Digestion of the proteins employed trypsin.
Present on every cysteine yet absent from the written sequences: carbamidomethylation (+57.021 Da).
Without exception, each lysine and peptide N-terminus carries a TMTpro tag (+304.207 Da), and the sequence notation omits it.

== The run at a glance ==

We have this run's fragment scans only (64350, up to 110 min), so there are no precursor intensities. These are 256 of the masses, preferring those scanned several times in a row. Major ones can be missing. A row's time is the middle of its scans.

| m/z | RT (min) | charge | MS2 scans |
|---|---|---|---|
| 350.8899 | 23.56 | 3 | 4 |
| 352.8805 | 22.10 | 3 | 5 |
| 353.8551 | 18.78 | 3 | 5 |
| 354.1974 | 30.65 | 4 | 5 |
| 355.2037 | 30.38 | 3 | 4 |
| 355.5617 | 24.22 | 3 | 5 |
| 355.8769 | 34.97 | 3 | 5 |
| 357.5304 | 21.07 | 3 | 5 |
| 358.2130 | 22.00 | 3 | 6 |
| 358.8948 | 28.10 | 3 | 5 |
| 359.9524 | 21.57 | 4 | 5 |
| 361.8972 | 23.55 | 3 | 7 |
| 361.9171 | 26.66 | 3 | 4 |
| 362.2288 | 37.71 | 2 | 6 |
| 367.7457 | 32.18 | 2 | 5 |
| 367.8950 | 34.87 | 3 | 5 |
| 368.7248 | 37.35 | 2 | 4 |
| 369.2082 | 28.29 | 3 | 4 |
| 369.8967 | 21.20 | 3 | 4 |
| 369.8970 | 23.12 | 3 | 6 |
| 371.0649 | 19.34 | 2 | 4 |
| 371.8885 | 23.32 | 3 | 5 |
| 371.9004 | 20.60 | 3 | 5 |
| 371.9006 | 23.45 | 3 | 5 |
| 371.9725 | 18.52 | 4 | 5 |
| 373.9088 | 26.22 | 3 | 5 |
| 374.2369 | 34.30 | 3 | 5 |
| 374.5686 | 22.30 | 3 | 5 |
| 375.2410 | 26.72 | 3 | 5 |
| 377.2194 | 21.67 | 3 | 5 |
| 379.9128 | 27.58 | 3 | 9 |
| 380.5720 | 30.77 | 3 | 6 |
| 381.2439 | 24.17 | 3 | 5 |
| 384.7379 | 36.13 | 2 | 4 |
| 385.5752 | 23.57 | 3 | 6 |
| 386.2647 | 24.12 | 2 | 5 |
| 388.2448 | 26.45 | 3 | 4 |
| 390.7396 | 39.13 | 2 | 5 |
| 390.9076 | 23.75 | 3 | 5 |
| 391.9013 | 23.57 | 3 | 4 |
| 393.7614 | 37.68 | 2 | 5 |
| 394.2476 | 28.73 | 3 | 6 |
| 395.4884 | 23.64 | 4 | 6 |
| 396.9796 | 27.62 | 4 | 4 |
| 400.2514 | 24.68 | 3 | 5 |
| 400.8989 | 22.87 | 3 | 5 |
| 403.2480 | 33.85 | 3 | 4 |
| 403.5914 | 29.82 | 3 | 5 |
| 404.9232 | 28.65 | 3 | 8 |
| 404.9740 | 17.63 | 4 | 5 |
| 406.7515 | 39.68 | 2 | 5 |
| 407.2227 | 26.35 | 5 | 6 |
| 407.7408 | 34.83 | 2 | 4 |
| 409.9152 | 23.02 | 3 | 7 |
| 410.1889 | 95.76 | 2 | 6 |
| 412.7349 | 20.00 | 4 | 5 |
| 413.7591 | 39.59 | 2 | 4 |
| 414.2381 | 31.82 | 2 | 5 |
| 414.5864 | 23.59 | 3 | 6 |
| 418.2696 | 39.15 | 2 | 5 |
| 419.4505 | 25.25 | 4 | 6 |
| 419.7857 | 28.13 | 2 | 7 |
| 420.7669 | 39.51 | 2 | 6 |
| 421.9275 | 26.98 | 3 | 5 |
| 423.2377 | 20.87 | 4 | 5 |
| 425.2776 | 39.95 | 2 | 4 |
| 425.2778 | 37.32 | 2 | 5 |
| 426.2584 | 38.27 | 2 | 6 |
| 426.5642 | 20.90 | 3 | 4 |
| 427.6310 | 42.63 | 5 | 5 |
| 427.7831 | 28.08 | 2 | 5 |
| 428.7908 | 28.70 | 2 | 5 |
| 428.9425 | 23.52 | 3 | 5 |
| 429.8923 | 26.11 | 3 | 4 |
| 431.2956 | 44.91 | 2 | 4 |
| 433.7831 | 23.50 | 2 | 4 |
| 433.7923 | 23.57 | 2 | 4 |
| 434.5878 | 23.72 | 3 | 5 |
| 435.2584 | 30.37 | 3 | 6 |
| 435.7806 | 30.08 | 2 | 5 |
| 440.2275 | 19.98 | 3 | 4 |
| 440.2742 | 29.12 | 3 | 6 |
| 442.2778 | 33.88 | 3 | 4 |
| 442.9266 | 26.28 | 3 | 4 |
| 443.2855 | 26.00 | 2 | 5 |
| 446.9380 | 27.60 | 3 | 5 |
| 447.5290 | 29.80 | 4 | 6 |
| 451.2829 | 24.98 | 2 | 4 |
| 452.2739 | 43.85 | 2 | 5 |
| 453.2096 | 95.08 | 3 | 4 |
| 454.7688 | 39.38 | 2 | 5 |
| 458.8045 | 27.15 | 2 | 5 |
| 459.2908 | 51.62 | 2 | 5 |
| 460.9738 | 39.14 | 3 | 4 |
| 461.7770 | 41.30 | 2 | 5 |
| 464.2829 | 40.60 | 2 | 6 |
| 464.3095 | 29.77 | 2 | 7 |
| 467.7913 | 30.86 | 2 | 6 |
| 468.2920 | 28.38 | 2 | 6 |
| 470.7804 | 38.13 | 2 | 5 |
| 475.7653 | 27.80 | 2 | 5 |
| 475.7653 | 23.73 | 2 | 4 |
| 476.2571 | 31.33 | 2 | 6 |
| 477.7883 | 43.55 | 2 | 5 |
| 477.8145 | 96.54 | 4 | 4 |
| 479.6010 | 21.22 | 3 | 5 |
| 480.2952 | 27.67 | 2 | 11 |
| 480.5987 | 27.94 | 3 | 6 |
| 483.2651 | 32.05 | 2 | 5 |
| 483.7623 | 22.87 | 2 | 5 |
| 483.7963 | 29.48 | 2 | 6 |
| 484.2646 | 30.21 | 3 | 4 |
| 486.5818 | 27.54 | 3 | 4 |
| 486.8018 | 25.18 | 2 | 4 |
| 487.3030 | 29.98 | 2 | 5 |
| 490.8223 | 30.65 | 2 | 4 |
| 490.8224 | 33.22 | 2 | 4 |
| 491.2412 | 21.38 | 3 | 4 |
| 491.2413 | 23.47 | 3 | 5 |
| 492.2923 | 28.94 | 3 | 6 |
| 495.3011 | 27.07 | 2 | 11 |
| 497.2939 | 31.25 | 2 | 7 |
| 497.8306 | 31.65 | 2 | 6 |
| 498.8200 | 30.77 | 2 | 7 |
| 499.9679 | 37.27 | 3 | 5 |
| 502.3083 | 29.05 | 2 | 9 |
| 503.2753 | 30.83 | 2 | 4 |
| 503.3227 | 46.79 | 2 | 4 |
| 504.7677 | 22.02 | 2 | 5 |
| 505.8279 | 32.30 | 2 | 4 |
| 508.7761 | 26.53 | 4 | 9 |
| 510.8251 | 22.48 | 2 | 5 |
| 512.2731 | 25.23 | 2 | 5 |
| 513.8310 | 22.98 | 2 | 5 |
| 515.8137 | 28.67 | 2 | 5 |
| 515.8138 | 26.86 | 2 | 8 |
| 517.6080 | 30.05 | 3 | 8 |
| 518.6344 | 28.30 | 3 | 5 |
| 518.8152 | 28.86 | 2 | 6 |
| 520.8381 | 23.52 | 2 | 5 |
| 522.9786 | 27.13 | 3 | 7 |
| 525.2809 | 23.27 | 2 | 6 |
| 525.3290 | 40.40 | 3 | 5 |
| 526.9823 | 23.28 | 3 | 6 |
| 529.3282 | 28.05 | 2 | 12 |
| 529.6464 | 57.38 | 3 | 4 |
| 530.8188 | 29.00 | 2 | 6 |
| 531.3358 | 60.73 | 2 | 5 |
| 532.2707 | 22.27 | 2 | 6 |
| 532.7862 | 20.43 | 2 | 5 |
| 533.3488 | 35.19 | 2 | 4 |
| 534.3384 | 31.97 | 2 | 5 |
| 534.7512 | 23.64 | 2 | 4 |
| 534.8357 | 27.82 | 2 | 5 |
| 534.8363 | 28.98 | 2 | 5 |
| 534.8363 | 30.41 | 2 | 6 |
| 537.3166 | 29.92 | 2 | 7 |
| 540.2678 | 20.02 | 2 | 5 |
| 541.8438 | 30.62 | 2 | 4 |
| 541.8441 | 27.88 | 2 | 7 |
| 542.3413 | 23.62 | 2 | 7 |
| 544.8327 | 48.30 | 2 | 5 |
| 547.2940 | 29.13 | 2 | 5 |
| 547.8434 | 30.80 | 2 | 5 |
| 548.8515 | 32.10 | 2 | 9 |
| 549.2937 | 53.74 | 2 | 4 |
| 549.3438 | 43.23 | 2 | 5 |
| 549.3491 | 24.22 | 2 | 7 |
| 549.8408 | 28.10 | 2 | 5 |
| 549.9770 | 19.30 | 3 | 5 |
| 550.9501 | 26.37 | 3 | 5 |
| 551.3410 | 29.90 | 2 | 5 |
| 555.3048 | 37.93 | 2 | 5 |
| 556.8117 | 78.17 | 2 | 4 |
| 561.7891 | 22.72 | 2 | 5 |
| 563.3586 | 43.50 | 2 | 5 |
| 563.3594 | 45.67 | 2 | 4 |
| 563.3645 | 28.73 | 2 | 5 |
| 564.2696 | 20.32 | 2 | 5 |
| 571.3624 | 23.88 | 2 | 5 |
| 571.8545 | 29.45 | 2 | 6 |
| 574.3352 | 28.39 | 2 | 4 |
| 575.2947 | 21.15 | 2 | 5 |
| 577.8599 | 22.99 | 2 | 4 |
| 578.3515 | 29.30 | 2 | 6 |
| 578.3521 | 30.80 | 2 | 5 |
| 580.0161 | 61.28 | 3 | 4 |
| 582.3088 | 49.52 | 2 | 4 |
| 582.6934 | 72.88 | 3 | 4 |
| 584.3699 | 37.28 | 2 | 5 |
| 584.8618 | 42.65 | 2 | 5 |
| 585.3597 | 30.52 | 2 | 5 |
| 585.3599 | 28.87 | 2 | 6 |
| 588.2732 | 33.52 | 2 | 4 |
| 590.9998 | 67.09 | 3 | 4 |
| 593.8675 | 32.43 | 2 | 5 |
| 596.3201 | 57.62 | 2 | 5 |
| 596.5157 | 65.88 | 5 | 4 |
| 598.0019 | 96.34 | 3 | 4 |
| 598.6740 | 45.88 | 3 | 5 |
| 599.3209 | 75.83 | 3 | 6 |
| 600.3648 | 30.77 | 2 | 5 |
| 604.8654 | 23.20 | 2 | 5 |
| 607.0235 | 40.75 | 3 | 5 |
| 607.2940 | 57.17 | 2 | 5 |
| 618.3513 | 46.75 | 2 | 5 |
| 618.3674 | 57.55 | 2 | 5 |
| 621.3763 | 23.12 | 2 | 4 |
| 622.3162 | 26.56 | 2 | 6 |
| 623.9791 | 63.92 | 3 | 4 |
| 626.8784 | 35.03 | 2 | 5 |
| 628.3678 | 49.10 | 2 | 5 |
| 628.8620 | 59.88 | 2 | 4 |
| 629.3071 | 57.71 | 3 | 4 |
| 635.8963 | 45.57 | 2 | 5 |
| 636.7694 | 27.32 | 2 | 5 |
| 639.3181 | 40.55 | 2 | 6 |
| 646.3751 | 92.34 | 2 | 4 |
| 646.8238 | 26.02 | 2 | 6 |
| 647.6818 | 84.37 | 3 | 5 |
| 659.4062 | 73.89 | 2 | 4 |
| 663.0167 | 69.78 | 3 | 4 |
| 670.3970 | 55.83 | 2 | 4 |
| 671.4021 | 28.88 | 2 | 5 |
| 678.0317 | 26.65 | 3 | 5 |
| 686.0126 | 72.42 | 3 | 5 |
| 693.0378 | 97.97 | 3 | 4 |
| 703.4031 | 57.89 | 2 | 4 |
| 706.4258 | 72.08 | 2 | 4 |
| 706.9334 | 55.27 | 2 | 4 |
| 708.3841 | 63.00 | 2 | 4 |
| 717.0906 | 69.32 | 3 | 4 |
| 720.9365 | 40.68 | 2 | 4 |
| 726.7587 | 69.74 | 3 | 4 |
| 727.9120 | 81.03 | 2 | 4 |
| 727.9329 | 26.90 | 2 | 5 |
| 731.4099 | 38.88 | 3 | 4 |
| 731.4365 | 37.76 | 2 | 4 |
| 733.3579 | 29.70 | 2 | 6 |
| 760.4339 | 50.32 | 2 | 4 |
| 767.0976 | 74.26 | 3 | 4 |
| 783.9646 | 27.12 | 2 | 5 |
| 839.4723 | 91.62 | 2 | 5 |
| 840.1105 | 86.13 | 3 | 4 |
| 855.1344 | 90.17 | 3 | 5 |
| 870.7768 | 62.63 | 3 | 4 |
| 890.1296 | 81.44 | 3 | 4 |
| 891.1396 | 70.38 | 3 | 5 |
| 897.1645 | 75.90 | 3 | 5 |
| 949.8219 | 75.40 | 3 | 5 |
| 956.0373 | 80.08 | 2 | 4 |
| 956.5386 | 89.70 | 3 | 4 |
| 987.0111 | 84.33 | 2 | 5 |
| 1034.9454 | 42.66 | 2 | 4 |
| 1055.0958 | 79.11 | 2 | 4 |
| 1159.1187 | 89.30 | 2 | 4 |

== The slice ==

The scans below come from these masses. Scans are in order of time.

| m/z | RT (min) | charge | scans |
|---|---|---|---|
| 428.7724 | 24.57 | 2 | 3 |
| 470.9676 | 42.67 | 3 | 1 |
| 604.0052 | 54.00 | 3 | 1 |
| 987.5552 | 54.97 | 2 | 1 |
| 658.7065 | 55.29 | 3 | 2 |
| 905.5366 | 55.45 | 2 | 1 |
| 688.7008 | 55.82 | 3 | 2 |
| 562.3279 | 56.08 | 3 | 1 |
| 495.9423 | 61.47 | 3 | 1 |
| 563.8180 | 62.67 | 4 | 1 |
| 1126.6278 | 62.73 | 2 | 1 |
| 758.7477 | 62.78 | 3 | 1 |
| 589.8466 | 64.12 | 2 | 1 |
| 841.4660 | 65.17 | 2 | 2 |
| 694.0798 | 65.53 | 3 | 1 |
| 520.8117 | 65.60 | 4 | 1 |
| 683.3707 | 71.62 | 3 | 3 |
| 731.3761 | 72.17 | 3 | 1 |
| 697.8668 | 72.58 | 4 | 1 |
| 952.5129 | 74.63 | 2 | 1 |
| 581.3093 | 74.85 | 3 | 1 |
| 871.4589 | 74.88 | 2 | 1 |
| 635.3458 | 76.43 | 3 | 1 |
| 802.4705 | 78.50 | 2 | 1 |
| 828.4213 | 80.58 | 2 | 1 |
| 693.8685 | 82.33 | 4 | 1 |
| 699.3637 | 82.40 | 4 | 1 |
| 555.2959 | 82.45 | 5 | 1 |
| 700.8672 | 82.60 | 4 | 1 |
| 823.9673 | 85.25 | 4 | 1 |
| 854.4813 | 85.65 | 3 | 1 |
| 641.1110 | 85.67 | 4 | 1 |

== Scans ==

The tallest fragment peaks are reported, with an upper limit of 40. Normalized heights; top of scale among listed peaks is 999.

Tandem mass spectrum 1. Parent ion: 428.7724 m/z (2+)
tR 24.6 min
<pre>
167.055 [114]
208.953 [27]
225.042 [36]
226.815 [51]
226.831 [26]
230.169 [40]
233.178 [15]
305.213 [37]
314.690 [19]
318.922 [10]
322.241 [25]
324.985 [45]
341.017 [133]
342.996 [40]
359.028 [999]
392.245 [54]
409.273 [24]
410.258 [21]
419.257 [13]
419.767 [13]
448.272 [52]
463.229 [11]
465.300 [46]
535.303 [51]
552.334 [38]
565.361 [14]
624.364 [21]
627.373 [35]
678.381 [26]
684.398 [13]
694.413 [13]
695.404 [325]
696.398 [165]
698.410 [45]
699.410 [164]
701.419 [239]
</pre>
ID: unidentified

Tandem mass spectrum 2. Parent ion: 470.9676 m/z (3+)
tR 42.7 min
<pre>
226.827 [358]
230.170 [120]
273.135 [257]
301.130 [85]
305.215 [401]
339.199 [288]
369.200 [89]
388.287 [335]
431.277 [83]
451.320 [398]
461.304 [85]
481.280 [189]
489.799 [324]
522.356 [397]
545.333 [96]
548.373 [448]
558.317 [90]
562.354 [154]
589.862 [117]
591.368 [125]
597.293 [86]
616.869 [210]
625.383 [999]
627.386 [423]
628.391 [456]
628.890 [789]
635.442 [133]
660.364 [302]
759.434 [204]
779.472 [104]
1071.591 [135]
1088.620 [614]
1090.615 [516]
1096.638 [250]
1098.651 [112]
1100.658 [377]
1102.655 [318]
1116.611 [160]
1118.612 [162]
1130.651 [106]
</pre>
ID: TRDVIAK
Estimated probability: 99%
Peaks accounted for:
ion	m/z
cleaved tag	305.215
b3++	339.199
y1	451.320
y2	522.356
b2-NH3	545.333
y3	635.442
b3-NH3	660.364
b4-NH3	759.434

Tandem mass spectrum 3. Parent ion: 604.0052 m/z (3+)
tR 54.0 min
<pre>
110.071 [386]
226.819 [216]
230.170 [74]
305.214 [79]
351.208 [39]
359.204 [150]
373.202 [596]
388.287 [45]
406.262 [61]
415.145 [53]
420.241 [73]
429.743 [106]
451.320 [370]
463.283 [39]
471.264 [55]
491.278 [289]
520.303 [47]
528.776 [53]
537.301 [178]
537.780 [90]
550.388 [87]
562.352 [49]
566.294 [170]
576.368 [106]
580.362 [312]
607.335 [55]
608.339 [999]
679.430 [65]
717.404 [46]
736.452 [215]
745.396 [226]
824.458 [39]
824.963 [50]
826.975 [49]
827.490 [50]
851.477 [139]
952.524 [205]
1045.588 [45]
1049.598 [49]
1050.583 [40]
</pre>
ID: TMAHLTDGVEK
Estimated probability: 99%
Peaks accounted for:
ion	m/z
Imm-H	110.071
cleaved tag	305.214
b4++	373.202
b1	406.262
b5++	429.743
y1	451.320
b6-H2O++	471.264
b7-H2O++	528.776
b2	537.301
b7++	537.780
y2-H2O	562.352
b8++	566.294
y2	580.362
b3	608.339
y3	679.430
a4	717.404
y4	736.452
b4	745.396
y5	851.477
y6	952.524

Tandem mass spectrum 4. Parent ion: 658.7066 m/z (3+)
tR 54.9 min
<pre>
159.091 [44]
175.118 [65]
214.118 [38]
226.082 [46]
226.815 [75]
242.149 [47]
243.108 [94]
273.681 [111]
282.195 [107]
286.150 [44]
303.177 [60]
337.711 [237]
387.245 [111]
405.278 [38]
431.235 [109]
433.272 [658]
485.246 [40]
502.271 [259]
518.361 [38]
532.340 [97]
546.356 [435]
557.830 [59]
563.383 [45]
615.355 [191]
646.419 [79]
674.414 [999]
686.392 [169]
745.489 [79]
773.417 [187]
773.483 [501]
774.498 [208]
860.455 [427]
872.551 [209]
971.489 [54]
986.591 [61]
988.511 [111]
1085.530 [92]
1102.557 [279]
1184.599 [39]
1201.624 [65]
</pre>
ID: QLQVVNQSSALAQQR
Estimated probability: 99%
Peaks accounted for:
ion	m/z
y1	175.118
internal-VN	214.118
internal-LQ	242.149
internal-NQ	243.108
y2-NH3	286.150
y2	303.177
a1	405.278
y3	431.235
b1	433.272
y4-NH3	485.246
y4	502.271
a2	518.361
b2	546.356
y5	615.355
a3	646.419
b3	674.414
y6	686.392
a4	745.489
y7	773.417
b4	773.483
y8	860.455
b5	872.551
y9-NH3	971.489
b6	986.591
y9	988.511
y10-NH3	1085.530
y10	1102.557
y11-NH3	1184.599
y11	1201.624

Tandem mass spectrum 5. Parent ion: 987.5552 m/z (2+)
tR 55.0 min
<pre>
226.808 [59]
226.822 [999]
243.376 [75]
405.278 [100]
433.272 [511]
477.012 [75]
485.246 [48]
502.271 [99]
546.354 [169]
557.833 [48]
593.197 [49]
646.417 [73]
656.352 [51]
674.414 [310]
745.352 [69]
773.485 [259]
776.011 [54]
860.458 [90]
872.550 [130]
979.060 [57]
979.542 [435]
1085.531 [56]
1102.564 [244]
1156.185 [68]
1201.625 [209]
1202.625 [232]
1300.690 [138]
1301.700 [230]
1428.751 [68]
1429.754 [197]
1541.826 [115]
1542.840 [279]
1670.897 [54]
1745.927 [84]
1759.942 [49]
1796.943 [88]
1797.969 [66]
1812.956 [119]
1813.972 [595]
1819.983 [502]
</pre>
Same neutral mass as scan 4, in a different charge state and at about the same time. Recurring here: that scan's b2, b3, b4, b5, y4, y8, y10 and y11.
ID: QLQVVNQSSALAQQR
Estimated probability: 99%
Peaks accounted for:
ion	m/z
a1	405.278
b1	433.272
y4-NH3	485.246
y4	502.271
b2	546.354
a3	646.417
b3	674.414
b4	773.485
y8	860.458
b5	872.550
y10-NH3	1085.531
y10	1102.564
y11	1201.625
y11 13C	1202.625
y12	1300.690
y13	1428.751
y14	1541.826

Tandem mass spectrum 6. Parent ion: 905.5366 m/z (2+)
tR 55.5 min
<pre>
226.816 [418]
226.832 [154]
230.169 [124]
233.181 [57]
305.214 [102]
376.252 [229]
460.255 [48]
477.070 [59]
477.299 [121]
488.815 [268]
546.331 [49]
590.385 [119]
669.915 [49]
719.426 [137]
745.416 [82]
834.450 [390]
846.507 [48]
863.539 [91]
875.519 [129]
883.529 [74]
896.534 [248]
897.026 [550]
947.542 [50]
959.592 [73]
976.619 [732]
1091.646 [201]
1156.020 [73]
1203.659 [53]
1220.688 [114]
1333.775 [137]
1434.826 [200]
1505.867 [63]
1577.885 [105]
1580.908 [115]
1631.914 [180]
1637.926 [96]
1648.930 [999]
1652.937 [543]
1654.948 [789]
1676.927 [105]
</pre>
ID: ATLEDLGQAKR
Estimated probability: 99%
Peaks accounted for:
ion	m/z
cleaved tag	305.214
b1	376.252
b2	477.299
y6++	488.815
y7++	546.331
b3	590.385
b4	719.426
b5	834.450
y5-NH3	846.507
y5	863.539
p-H2O++	896.534
p-NH3++	897.026
b6	947.542
y6-NH3	959.592
y6	976.619
y7	1091.646
b9	1203.659
y8	1220.688
y9	1333.775
y10	1434.826

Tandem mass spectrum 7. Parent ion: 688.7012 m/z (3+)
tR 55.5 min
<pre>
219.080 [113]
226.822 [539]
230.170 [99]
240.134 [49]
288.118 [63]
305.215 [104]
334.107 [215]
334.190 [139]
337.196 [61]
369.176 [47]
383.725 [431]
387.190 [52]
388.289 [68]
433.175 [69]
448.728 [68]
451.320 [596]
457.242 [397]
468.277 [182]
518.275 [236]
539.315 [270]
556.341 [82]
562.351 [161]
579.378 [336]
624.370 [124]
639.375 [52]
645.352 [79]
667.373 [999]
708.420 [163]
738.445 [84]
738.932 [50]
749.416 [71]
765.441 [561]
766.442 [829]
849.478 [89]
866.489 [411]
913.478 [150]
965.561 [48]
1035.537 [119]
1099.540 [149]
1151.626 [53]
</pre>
ID: YAQVM[Oxidation]ADVTGEQK
Estimated probability: 99%
Peaks accounted for:
ion	m/z
internal-M[Oxidation]A	219.080
internal-TGE	288.118
cleaved tag	305.215
internal-M[Oxidation]AD	334.107
internal-ADVT	387.190
internal-VM[Oxidation]AD	433.175
y1	451.320
b1	468.277
b2	539.315
y2-NH3	562.351
y2	579.378
a3	639.375
b3	667.373
y3	708.420
a4	738.445
b4-NH3	749.416
y4	765.441
b4	766.442
b5-CH4SO	849.478
y5	866.489
b5	913.478
y6	965.561
b7-CH4SO	1035.537
b7	1099.540
y8	1151.626

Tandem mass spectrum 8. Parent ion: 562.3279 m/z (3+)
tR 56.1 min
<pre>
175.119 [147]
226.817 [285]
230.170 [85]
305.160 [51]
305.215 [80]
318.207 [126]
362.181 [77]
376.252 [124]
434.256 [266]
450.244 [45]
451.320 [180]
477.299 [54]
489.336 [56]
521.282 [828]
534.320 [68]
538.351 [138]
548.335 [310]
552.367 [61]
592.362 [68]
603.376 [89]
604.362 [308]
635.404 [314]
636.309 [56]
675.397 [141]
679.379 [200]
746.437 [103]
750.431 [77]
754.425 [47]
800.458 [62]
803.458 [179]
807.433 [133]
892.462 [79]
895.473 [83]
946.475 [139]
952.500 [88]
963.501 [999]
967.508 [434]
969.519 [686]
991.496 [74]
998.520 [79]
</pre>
ID: QGLAGSLSDTK
Estimated probability: 90%
Peaks accounted for:
ion	m/z
cleaved tag	305.215
y5++	434.256
y1	451.320
y2	552.367
b3	603.376
y4	754.425
b6-H2O	800.458

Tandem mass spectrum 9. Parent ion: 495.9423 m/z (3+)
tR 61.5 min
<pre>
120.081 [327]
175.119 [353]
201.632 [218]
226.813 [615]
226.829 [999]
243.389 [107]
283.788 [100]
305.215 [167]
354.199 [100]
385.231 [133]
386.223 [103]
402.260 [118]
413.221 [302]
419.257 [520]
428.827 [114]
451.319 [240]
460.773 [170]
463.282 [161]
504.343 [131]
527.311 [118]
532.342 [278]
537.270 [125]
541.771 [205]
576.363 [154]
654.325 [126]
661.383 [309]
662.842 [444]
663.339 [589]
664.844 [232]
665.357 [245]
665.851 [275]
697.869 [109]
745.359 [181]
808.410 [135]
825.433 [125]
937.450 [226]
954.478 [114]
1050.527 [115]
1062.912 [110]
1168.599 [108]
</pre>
ID: NIEFFEARR
Estimated probability: 99%
Peaks accounted for:
ion	m/z
Imm-F	120.081
y1	175.119
y3++	201.632
cleaved tag	305.215
y3-NH3	385.231
y3	402.260
y6++	413.221
b1	419.257
a2	504.343
b2	532.342
internal-IEFF	537.270
b3	661.383
y6-NH3	808.410
y6	825.433
y7-NH3	937.450
y7	954.478
y8-NH3	1050.527

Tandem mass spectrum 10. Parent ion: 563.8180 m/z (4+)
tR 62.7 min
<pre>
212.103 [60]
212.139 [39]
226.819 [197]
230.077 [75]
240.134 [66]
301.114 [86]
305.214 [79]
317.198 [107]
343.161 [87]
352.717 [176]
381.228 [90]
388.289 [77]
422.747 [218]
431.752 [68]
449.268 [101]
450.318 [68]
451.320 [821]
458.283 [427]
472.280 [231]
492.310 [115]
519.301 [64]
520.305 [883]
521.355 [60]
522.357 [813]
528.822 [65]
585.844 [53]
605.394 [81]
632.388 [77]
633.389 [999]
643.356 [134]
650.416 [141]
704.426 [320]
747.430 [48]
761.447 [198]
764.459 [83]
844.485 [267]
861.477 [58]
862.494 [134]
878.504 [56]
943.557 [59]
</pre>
ID: SGALAGTVLNDANNQAK
Estimated probability: 99%
Peaks accounted for:
ion	m/z
internal-ND	230.077
internal-NDA	301.114
cleaved tag	305.214
y3-NH3++	317.198
internal-LND	343.161
b2	449.268
y1	451.320
a3	492.310
b3	520.305
y2	522.357
a4	605.394
b4	633.389
y3	650.416
b5	704.426
y4-NH3	747.430
b6	761.447
y4	764.459
b7-H2O	844.485
y5-NH3	861.477
b7	862.494
y5	878.504
b8-H2O	943.557

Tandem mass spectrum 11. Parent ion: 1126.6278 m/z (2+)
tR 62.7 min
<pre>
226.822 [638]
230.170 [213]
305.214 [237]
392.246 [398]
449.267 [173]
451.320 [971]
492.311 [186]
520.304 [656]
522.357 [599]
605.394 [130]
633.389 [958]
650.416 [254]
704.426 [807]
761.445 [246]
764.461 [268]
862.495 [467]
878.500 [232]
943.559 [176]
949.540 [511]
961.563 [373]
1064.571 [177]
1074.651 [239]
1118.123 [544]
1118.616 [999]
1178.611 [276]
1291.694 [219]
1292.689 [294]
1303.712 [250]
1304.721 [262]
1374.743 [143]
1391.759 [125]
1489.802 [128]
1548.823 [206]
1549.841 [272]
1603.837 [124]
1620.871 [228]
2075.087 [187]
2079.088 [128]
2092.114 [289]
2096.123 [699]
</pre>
The same neutral mass as scan 10, at another charge and at about the same time. Recurring here: that scan's b5, b6, b7, y1, y2, y3, y4 and y5.
ID: SGALAGTVLNDANNQAK
Estimated probability: 99%
Peaks accounted for:
ion	m/z
cleaved tag	305.214
b1	392.246
b2	449.267
y1	451.320
a3	492.311
b3	520.304
y2	522.357
a4	605.394
b4	633.389
y3	650.416
b5	704.426
b6	761.445
y4	764.461
b7	862.495
y5	878.500
b8-H2O	943.559
y6	949.540
b8	961.563
y7	1064.571
b9	1074.651
p-NH3++	1118.123
p-NH3++ 13C	1118.616
y8	1178.611
y9	1291.694
y9 13C	1292.689
b11	1303.712
b11 13C	1304.721
b12	1374.743
y12	1548.823

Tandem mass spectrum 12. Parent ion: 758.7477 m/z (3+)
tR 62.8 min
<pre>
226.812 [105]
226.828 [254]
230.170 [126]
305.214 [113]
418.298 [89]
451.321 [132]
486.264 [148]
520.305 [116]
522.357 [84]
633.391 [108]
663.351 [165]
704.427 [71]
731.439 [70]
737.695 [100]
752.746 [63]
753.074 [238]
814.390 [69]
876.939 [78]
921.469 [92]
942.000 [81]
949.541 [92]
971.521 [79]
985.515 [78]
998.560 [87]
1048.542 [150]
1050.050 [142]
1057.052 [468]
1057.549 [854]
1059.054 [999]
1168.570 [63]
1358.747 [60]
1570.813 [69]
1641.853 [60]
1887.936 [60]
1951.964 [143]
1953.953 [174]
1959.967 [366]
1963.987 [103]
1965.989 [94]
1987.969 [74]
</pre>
ID: SGALAGTVLNDANNQAK + a sodium ion in place of a proton (+21.982 Da) (site open)
Estimated probability: 40%
Peaks accounted for:
ion	m/z
cleaved tag	305.214
y1	451.321
b3	520.305
y2	522.357
b4	633.391
b5	704.427
p-H2O+++	752.746
p-NH3+++	753.074
y16++	942.000
y6	949.541
y12	1570.813
y13	1641.853

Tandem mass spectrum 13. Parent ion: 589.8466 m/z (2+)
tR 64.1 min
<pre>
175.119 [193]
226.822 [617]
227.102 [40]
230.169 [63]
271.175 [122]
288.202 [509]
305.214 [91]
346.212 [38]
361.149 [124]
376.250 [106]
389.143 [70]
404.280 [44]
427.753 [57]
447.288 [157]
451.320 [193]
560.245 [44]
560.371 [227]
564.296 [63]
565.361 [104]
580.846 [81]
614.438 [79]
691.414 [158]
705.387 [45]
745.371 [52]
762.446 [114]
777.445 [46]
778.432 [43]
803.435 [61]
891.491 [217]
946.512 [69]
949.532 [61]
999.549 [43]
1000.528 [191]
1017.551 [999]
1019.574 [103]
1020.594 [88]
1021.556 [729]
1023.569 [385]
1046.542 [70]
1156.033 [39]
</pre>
ID: AAIMAEIR
Estimated probability: 99%
Peaks accounted for:
ion	m/z
y1	175.119
y2-NH3	271.175
y2	288.202
cleaved tag	305.214
b1	376.250
b2	447.288
b3	560.371
p-H2O++	580.846
b4	691.414
b5	762.446
y7	803.435
b6	891.491

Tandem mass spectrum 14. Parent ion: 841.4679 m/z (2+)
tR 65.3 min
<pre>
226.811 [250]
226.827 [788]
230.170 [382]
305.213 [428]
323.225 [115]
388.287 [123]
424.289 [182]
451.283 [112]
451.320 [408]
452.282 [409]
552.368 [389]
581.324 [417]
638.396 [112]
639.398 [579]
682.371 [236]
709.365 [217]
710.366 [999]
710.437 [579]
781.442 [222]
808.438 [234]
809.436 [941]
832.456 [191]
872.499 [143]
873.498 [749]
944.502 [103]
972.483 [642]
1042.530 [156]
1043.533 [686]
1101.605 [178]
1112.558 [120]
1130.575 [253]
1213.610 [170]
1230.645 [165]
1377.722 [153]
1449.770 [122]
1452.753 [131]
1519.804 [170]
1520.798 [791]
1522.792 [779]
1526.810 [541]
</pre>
ID: FEEVYASTK
Estimated probability: 99%
Peaks accounted for:
ion	m/z
cleaved tag	305.213
a1	424.289
y1	451.320
b1	452.282
y2	552.368
b2	581.324
y3	639.398
a3	682.371
b3	710.366
y4	710.437
a4	781.442
b4	809.436
p-H2O++	832.456
y5	873.498
b6	1043.533
y7	1101.605
b7-H2O	1112.558
b7	1130.575
b8-H2O	1213.610
y8	1230.645

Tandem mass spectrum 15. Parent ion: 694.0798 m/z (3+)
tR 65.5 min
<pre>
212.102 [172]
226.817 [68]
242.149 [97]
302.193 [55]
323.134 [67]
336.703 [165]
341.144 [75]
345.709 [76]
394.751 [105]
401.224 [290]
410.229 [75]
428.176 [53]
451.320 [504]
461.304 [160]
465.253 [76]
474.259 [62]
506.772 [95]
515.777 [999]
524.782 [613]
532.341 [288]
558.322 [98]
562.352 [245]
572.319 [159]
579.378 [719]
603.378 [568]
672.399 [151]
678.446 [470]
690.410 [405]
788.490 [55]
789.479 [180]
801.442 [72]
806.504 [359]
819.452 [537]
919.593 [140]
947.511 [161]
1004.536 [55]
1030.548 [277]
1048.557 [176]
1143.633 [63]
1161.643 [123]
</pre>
ID: GVAASEQTLIQVQK
Estimated probability: 99%
Peaks accounted for:
ion	m/z
internal-IQ	242.149
y1	451.320
b2	461.304
b3	532.341
y2-NH3	562.352
y2	579.378
b4	603.378
b5-H2O	672.399
y3	678.446
b5	690.410
y4-H2O	788.490
y4-NH3	789.479
b6-H2O	801.442
y4	806.504
b6	819.452
y5	919.593
b7	947.511
b8-H2O	1030.548
b8	1048.557
b9-H2O	1143.633
b9	1161.643

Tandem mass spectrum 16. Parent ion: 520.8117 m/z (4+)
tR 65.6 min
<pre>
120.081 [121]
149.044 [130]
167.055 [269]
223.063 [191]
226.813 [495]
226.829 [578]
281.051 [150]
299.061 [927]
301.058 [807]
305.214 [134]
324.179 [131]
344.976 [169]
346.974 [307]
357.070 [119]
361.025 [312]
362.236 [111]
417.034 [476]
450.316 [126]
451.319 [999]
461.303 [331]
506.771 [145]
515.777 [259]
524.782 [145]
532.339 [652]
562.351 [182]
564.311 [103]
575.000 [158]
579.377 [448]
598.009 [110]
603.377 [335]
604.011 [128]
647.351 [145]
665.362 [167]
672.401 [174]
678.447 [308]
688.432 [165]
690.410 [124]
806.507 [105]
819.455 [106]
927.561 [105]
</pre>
The same neutral mass as scan 15, at another charge and at about the same time. Shared peaks include scan 15's b3, b4, b5, b6, y1, y2, y3 and y4.
ID: GVAASEQTLIQVQK
Estimated probability: 99%
Peaks accounted for:
ion	m/z
cleaved tag	305.214
b1	362.236
y1	451.319
b2	461.303
b3	532.339
y2-NH3	562.351
y2	579.377
b4	603.377
b5-H2O	672.401
y3	678.447
b5	690.410
y4	806.507
b6	819.455

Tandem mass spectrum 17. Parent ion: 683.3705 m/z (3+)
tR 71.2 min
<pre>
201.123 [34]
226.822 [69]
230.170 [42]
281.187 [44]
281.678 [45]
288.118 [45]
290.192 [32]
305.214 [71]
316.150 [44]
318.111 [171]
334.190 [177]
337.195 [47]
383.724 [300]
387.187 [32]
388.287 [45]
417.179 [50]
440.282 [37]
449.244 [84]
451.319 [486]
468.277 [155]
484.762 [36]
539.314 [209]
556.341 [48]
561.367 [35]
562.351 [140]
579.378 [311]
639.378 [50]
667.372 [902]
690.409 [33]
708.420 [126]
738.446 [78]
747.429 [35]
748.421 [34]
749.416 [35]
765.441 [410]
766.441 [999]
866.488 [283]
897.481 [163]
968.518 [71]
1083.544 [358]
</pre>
Relative to scan 7, this peptide measures about 15.99 Da lighter. Shared peaks include scan 7's b2, b3, b4, y1, y2, y3, y4 and y5. Moved by the same mass: scan 7's b5 to 897.481, b7 to 1083.544.
ID: YAQVMADVTGEQK
Estimated probability: 99%
Peaks accounted for:
ion	m/z
internal-VT	201.123
y2-NH3++	281.678
internal-TGE	288.118
y2++	290.192
cleaved tag	305.214
internal-DVT	316.150
internal-MAD	318.111
internal-ADVT	387.187
internal-VMAD	417.179
a1	440.282
y1	451.319
b1	468.277
b2	539.314
y2-H2O	561.367
y2-NH3	562.351
y2	579.378
a3	639.378
b3	667.372
y3-H2O	690.409
y3	708.420
a4	738.446
y4-H2O	747.429
b4-NH3	749.416
y4	765.441
b4	766.441
y5	866.488
b5	897.481
b6	968.518
b7	1083.544

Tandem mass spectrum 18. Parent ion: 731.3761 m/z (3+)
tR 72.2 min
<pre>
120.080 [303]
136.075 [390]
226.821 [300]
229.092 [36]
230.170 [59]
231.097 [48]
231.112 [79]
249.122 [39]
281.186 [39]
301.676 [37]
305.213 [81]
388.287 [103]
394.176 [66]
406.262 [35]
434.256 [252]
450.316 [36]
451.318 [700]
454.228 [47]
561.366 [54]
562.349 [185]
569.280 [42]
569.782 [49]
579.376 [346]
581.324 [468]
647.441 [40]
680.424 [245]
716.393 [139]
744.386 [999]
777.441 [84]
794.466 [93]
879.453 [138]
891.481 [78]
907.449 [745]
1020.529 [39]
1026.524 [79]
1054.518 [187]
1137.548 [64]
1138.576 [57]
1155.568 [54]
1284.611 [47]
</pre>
ID: EFYYFTENNTQK
Estimated probability: 99%
Peaks accounted for:
ion	m/z
Imm-F	120.080
Imm-Y	136.075
internal-NN	229.092
internal-TE	231.097
internal-FT-H2O	231.112
internal-FT	249.122
cleaved tag	305.213
a1	406.262
b1	434.256
y1	451.318
y2-H2O	561.366
y2-NH3	562.349
y2	579.376
b2	581.324
y3	680.424
a3	716.393
b3	744.386
y4-NH3	777.441
y4	794.466
a4	879.453
y5-NH3	891.481
b4	907.449
y6-NH3	1020.529
a5	1026.524
b5	1054.518
b6-H2O	1137.548
b6	1155.568
b7	1284.611

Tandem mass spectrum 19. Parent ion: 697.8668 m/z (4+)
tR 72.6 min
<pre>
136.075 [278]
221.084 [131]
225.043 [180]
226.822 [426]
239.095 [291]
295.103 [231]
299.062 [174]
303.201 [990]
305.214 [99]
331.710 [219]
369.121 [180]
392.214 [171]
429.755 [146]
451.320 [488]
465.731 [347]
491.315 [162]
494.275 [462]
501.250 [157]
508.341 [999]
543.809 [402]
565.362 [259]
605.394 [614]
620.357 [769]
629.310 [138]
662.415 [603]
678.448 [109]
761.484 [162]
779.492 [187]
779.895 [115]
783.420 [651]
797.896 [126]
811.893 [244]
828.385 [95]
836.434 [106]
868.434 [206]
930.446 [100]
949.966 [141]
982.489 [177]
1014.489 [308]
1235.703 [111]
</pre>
ID: SVEYM[Oxidation]AAQGVEHLYEVGPGK
Estimated probability: 99%
Peaks accounted for:
ion	m/z
Imm-Y	136.075
y3++	303.201
cleaved tag	305.214
y4++	331.710
y1	451.320
b2	491.315
y2	508.341
y3	605.394
b3	620.357
y4	662.415
y5	761.484
b4	783.420
b12++	811.893
b13++	868.434
b14++	949.966
b15++	1014.489

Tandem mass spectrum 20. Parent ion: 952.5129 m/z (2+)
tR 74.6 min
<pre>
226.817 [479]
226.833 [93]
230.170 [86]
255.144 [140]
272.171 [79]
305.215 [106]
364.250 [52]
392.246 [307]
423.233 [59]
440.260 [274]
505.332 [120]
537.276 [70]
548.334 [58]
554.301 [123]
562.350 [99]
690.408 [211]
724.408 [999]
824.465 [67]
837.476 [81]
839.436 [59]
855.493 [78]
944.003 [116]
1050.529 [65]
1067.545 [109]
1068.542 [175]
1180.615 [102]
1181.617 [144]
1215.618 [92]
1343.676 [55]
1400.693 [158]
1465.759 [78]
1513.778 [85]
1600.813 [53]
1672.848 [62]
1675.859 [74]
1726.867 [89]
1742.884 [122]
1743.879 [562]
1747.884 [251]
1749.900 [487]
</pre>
ID: SLGQFN[Deamidated]LDGINPAPR
Estimated probability: 80%
Peaks accounted for:
ion	m/z
y2-NH3	255.144
y2	272.171
cleaved tag	305.215
a1	364.250
b1	392.246
y4-NH3	423.233
y4	440.260
b2	505.332
y5-NH3	537.276
y5	554.301
b3	562.350
b4	690.408
y7	724.408
b5	837.476
y8	839.436
p-NH3++	944.003
y10	1067.545
b8	1180.615
b8 13C	1181.617

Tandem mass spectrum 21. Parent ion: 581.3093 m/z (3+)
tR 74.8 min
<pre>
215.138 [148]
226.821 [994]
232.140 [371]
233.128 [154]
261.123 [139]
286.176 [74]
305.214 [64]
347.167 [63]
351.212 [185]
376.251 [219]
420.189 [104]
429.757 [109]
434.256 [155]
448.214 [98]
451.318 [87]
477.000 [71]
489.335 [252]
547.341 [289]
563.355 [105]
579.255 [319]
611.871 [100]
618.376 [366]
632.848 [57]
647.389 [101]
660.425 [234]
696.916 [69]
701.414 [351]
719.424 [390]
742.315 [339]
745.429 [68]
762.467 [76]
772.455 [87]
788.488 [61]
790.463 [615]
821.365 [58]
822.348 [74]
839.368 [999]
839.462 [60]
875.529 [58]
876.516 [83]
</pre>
ID: ALETALPYMTDGR
Estimated probability: 99%
Peaks accounted for:
ion	m/z
y2	232.140
internal-PY-CO	233.128
internal-PY	261.123
internal-TAL	286.176
cleaved tag	305.214
y3	347.167
b1	376.251
y7++	420.189
y4	448.214
b2	489.335
y5	579.255
b3	618.376
b4-H2O	701.414
b4	719.424
y6	742.315
a5	762.467
b5-H2O	772.455
b5	790.463
y7-H2O	821.365
y7-NH3	822.348
y7	839.368

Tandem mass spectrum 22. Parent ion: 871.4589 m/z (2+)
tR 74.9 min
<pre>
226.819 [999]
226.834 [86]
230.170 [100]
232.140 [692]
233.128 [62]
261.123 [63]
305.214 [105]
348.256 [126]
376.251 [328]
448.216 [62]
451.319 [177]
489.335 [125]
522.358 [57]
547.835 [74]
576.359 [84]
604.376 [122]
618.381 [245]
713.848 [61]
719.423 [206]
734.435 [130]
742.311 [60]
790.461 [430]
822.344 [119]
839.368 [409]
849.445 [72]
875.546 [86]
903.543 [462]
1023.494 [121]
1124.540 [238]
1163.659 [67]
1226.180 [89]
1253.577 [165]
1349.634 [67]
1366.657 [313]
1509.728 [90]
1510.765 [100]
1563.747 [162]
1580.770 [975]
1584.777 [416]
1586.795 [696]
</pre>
Same neutral mass as scan 21, at another charge and at about the same time. The peaks in common include that scan's b2, b3, b4, b5, y2, y4, y6 and y7.
ID: ALETALPYMTDGR
Estimated probability: 99%
Peaks accounted for:
ion	m/z
y2	232.140
internal-PY-CO	233.128
internal-PY	261.123
cleaved tag	305.214
a1	348.256
b1	376.251
y4	448.216
b2	489.335
b3	618.381
b4	719.423
y6	742.311
b5	790.461
y7-NH3	822.344
y7	839.368
a6	875.546
b6	903.543
y9	1023.494
y10	1124.540
b8	1163.659
y11	1253.577
y12-NH3	1349.634
y12	1366.657
b11	1510.765

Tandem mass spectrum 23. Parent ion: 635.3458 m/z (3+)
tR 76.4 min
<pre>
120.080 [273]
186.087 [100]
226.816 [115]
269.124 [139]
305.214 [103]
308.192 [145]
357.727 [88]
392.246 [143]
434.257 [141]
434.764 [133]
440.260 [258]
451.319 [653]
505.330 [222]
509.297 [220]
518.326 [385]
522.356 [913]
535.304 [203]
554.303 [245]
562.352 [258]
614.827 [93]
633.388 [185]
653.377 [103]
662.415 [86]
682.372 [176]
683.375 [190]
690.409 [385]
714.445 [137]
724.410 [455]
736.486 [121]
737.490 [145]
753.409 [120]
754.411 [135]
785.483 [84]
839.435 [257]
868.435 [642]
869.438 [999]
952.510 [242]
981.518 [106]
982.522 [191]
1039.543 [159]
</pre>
ID: SLGQFN[Deamidated]LDGINPAPR
Estimated probability: 95%
Peaks accounted for:
ion	m/z
Imm-F	120.080
cleaved tag	305.214
b1	392.246
y4	440.260
b2	505.330
y5	554.303
b3	562.352
a4	662.415
b4	690.409
y7	724.410
y8	839.435
b6	952.510

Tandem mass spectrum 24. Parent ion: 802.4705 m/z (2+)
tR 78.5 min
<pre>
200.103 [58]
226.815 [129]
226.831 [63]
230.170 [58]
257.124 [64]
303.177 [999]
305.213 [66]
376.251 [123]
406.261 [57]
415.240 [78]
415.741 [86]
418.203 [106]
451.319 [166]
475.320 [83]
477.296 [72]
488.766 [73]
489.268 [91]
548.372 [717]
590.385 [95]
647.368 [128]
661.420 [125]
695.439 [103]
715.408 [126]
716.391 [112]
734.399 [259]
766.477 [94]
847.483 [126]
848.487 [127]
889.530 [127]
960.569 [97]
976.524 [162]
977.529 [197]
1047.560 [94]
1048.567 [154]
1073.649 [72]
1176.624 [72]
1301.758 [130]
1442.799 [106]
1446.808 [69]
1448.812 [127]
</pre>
ID: TALAIDAIIN[Deamidated]QR
Estimated probability: 99%
Peaks accounted for:
ion	m/z
y2	303.177
cleaved tag	305.213
b1	406.261
y3	418.203
b2	477.296
b3	590.385
b4	661.420
y6	715.408
b6	889.530
b7	960.569
b8	1073.649
b10	1301.758

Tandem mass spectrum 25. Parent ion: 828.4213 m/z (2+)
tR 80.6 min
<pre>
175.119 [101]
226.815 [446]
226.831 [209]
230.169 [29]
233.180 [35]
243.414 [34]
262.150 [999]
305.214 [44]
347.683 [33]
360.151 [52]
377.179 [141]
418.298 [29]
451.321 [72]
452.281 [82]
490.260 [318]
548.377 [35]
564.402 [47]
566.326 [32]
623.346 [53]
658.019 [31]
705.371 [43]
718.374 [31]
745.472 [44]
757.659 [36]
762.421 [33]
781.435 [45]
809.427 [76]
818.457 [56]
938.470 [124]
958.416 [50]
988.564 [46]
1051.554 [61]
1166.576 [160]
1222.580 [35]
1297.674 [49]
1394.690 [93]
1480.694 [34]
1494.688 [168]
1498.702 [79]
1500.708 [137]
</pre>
ID: FNGWELDIN[Deamidated]SR
Estimated probability: 99%
Peaks accounted for:
ion	m/z
y1	175.119
y2	262.150
cleaved tag	305.214
y3-NH3	360.151
y3	377.179
b1	452.281
y4	490.260
b2	566.326
b3	623.346
y6	718.374
a4	781.435
b4	809.427
b5	938.470
b6	1051.554
b7	1166.576
b9	1394.690

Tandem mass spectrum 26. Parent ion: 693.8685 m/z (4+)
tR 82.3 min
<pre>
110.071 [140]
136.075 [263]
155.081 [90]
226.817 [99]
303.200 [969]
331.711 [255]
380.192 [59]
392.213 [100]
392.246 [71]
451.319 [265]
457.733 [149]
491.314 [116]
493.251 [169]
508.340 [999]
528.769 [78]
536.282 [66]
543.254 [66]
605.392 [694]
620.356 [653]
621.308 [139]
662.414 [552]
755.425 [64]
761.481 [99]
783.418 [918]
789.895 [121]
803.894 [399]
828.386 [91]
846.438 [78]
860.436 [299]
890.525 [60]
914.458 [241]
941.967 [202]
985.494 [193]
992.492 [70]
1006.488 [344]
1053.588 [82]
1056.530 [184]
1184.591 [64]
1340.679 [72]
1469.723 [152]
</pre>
Compared with scan 19, the neutral mass is about 15.99 Da lighter. The peaks in common include that scan's b4, y1, y2, y3, y3++, y4, y4++ and y5. Moved by the same mass, divided by the ion's charge: that scan's b12++ to 803.894, b13++ to 860.436, b14++ to 941.967, b15++ to 1006.488.
ID: SVEYMAAQGVEHLYEVGPGK
Estimated probability: 99%
Peaks accounted for:
ion	m/z
Imm-H	110.071
Imm-Y	136.075
internal-GP	155.081
y3++	303.200
y4++	331.711
internal-EHL	380.192
b1	392.246
y1	451.319
b2	491.314
y2	508.340
internal-EHLY	543.254
y3	605.392
b3	620.356
y4	662.414
a4	755.425
y5	761.481
b4	783.418
b12++	803.894
b13++	860.436
y6	890.525
b5	914.458
b14++	941.967
b6	985.494
b15++	1006.488
y7	1053.588
b7	1056.530
b8	1184.591
b10	1340.679
b11	1469.723

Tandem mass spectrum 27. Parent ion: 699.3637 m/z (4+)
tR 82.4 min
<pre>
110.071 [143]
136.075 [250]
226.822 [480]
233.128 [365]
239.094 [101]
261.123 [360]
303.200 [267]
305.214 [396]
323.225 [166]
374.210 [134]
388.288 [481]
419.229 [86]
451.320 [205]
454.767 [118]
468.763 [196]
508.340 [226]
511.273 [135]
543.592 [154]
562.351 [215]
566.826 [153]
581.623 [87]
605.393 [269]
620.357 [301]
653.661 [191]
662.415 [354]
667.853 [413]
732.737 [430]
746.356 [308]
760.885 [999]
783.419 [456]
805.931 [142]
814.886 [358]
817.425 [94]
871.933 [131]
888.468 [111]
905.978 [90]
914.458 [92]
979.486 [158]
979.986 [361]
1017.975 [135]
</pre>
ID: SVEYMAAQGVEHLYEVGPGK with a sodium ion in place of a proton (+21.982 Da); the site is not settled
Estimated probability: 40%
Peaks accounted for:
ion	m/z
Imm-H	110.071
Imm-Y	136.075
y3++	303.200
cleaved tag	305.214
y1	451.320
y2	508.340
y3	605.393
b3	620.357
y4	662.415
b4	783.419
y12++	805.931
b12++	814.886
b5	914.458

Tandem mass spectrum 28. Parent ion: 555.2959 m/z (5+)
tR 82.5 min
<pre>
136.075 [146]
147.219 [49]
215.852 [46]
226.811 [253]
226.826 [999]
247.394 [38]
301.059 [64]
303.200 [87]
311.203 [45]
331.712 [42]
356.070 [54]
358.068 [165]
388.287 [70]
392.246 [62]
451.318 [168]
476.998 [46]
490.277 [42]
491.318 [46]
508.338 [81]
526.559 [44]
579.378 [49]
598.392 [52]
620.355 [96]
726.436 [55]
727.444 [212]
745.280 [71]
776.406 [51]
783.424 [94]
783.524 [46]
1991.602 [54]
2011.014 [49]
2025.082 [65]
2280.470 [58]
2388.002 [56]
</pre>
The same neutral mass as scan 26, in a different charge state and at about the same time. Recurring here: scan 26's b1, b2, b3, b4, y1, y2, y3++ and y4++.
ID: SVEYMAAQGVEHLYEVGPGK
Estimated probability: 90%
Peaks accounted for:
ion	m/z
Imm-Y	136.075
y3++	303.200
y4++	331.712
b1	392.246
y1	451.318
b2	491.318
y2	508.338
b3	620.355
b4	783.424

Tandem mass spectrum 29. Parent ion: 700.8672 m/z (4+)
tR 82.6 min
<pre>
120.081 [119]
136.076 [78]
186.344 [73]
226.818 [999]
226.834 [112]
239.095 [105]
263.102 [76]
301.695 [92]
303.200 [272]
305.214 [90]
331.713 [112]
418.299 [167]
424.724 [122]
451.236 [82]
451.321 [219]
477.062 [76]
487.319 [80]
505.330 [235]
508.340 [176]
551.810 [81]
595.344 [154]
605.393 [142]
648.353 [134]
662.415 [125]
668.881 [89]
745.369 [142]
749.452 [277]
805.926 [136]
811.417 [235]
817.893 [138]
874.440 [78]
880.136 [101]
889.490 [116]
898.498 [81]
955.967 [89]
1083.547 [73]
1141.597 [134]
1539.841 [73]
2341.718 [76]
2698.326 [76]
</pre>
Relative to scan 26, the neutral mass is about 27.99 Da heavier. Recurring here: that scan's y1, y2, y3, y3++, y4 and y4++. Shifted by that mass, divided by the ion's charge: that scan's b3 to 648.353, b4 to 811.417, b12++ to 817.893, b13++ to 874.440, b14++ to 955.967.
ID: S[Formyl]VEYMAAQGVEHLYEVGPGK
Estimated probability: 85%
Peaks accounted for:
ion	m/z
Imm-Y	136.076
y3++	303.200
cleaved tag	305.214
y4++	331.713
y1	451.321
y2	508.340
y3	605.393
b3	648.353
y4	662.415
b4	811.417
b12++	817.893
b13++	874.440
b14++	955.967

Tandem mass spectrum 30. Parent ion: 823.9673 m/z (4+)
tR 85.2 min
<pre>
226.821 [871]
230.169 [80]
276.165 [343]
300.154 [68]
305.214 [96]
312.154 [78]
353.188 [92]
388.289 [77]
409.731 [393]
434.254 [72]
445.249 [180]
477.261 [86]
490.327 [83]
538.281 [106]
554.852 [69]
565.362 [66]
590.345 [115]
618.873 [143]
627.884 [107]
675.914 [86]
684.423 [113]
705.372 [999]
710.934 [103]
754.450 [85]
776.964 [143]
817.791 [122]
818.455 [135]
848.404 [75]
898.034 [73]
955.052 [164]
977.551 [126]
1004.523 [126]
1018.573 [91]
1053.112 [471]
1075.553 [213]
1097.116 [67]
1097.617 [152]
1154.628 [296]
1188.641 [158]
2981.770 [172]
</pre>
ID: GDIDIADALPVDQLNALKQENK
Estimated probability: 99%
Peaks accounted for:
ion	m/z
internal-DIA	300.154
cleaved tag	305.214
internal-PVD	312.154
b2	477.261
y2	565.362
b3	590.345
y5-H2O++	618.873
y5++	627.884
y6-NH3++	675.914
y6++	684.423
b4	705.372
y7-H2O++	710.934
y8++	776.964
b5	818.455
y11++	955.052
b7	1004.523
y13++	1053.112
b8	1075.553
b9	1188.641

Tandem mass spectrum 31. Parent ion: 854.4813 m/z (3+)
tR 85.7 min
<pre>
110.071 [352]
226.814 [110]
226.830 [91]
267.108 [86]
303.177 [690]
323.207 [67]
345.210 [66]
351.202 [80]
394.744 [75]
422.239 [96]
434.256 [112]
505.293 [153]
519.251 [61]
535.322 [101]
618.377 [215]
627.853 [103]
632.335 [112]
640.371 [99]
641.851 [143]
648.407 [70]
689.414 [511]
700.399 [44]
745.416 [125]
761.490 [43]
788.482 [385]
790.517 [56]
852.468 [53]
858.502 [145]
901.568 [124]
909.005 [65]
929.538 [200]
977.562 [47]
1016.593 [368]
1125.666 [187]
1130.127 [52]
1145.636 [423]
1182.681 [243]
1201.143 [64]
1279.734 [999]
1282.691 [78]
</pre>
ID: EALAVLDEHPGPVALIITDQR
Estimated probability: 99%
Peaks accounted for:
ion	m/z
Imm-H	110.071
internal-EH	267.108
y2	303.177
internal-PGPV	351.202
internal-PGPVA	422.239
b1	434.256
b2	505.293
y4	519.251
internal-PGPVAL	535.322
b3	618.377
y5	632.335
y12++	640.371
b9++	641.851
b4	689.414
y6	745.416
b5	788.482
b14++	852.468
y7	858.502
b6	901.568
b15++	909.005
y8	929.538
b7	1016.593
y10	1125.666
b19++	1130.127
b8	1145.636
y11	1182.681
y12	1279.734
b9	1282.691

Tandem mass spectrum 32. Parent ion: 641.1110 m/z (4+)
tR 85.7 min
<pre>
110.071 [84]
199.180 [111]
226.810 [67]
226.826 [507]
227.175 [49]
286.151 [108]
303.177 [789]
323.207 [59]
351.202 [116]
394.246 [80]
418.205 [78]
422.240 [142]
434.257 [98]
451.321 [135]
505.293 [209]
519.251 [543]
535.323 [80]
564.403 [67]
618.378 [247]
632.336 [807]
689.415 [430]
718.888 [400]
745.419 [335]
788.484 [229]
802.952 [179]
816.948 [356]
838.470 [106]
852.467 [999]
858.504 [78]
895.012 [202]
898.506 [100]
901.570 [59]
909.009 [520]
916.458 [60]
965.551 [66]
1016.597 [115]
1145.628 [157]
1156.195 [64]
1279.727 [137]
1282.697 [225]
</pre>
The same neutral mass as scan 31, at another charge and at about the same time. Recurring here: that scan's b14++, b15++, y2, y4, y5, y6, y7 and y12.
ID: EALAVLDEHPGPVALIITDQR
Estimated probability: 99%
Peaks accounted for:
ion	m/z
Imm-H	110.071
internal-LI-CO	199.180
internal-LI	227.175
y2-NH3	286.151
y2	303.177
internal-PGPV	351.202
y3	418.205
internal-PGPVA	422.240
b1	434.257
b2	505.293
y4	519.251
internal-PGPVAL	535.323
b3	618.378
y5	632.336
b4	689.415
b11++	718.888
y6	745.419
b5	788.484
b13++	816.948
b14++	852.467
y7	858.504
b6	901.570
b15++	909.009
b16++	965.551
b7	1016.597
b8	1145.628
y12	1279.727
b9	1282.697

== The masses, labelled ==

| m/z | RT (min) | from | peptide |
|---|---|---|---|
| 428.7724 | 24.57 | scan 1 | unknown |
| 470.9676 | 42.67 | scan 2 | TRDVIAK |
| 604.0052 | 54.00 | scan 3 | TMAHLTDGVEK |
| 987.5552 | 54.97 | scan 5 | QLQVVNQSSALAQQR |
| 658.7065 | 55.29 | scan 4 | QLQVVNQSSALAQQR |
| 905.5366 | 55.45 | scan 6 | ATLEDLGQAKR |
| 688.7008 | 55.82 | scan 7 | YAQVM[Oxidation]ADVTGEQK |
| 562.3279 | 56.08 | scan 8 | QGLAGSLSDTK |
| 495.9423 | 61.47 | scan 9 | NIEFFEARR |
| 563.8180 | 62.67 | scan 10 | SGALAGTVLNDANNQAK |
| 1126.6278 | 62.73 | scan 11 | SGALAGTVLNDANNQAK |
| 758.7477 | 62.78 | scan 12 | SGALAGTVLNDANNQAK + a sodium ion in place of a proton (+21.982 Da) (site open) (only a guess) |
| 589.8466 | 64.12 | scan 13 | AAIMAEIR |
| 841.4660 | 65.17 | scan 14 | FEEVYASTK |
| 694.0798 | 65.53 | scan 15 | GVAASEQTLIQVQK |
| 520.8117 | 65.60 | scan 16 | GVAASEQTLIQVQK |
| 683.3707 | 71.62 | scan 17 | YAQVMADVTGEQK |
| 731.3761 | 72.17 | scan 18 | EFYYFTENNTQK |
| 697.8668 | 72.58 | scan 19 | SVEYM[Oxidation]AAQGVEHLYEVGPGK |
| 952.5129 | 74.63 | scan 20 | SLGQFN[Deamidated]LDGINPAPR (uncertain) |
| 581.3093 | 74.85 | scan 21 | ALETALPYMTDGR |
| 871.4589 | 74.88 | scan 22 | ALETALPYMTDGR |
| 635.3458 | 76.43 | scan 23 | SLGQFN[Deamidated]LDGINPAPR |
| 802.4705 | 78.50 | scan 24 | TALAIDAIIN[Deamidated]QR |
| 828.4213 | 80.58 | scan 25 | FNGWELDIN[Deamidated]SR |
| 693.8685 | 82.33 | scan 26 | SVEYMAAQGVEHLYEVGPGK |
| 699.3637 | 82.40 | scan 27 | SVEYMAAQGVEHLYEVGPGK with a sodium ion in place of a proton (+21.982 Da) (unlocalised) (only a guess) |
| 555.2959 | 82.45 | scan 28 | SVEYMAAQGVEHLYEVGPGK |
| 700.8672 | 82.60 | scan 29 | S[Formyl]VEYMAAQGVEHLYEVGPGK |
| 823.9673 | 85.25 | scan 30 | GDIDIADALPVDQLNALKQENK |
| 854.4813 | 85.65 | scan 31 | EALAVLDEHPGPVALIITDQR |
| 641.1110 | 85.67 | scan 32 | EALAVLDEHPGPVALIITDQR |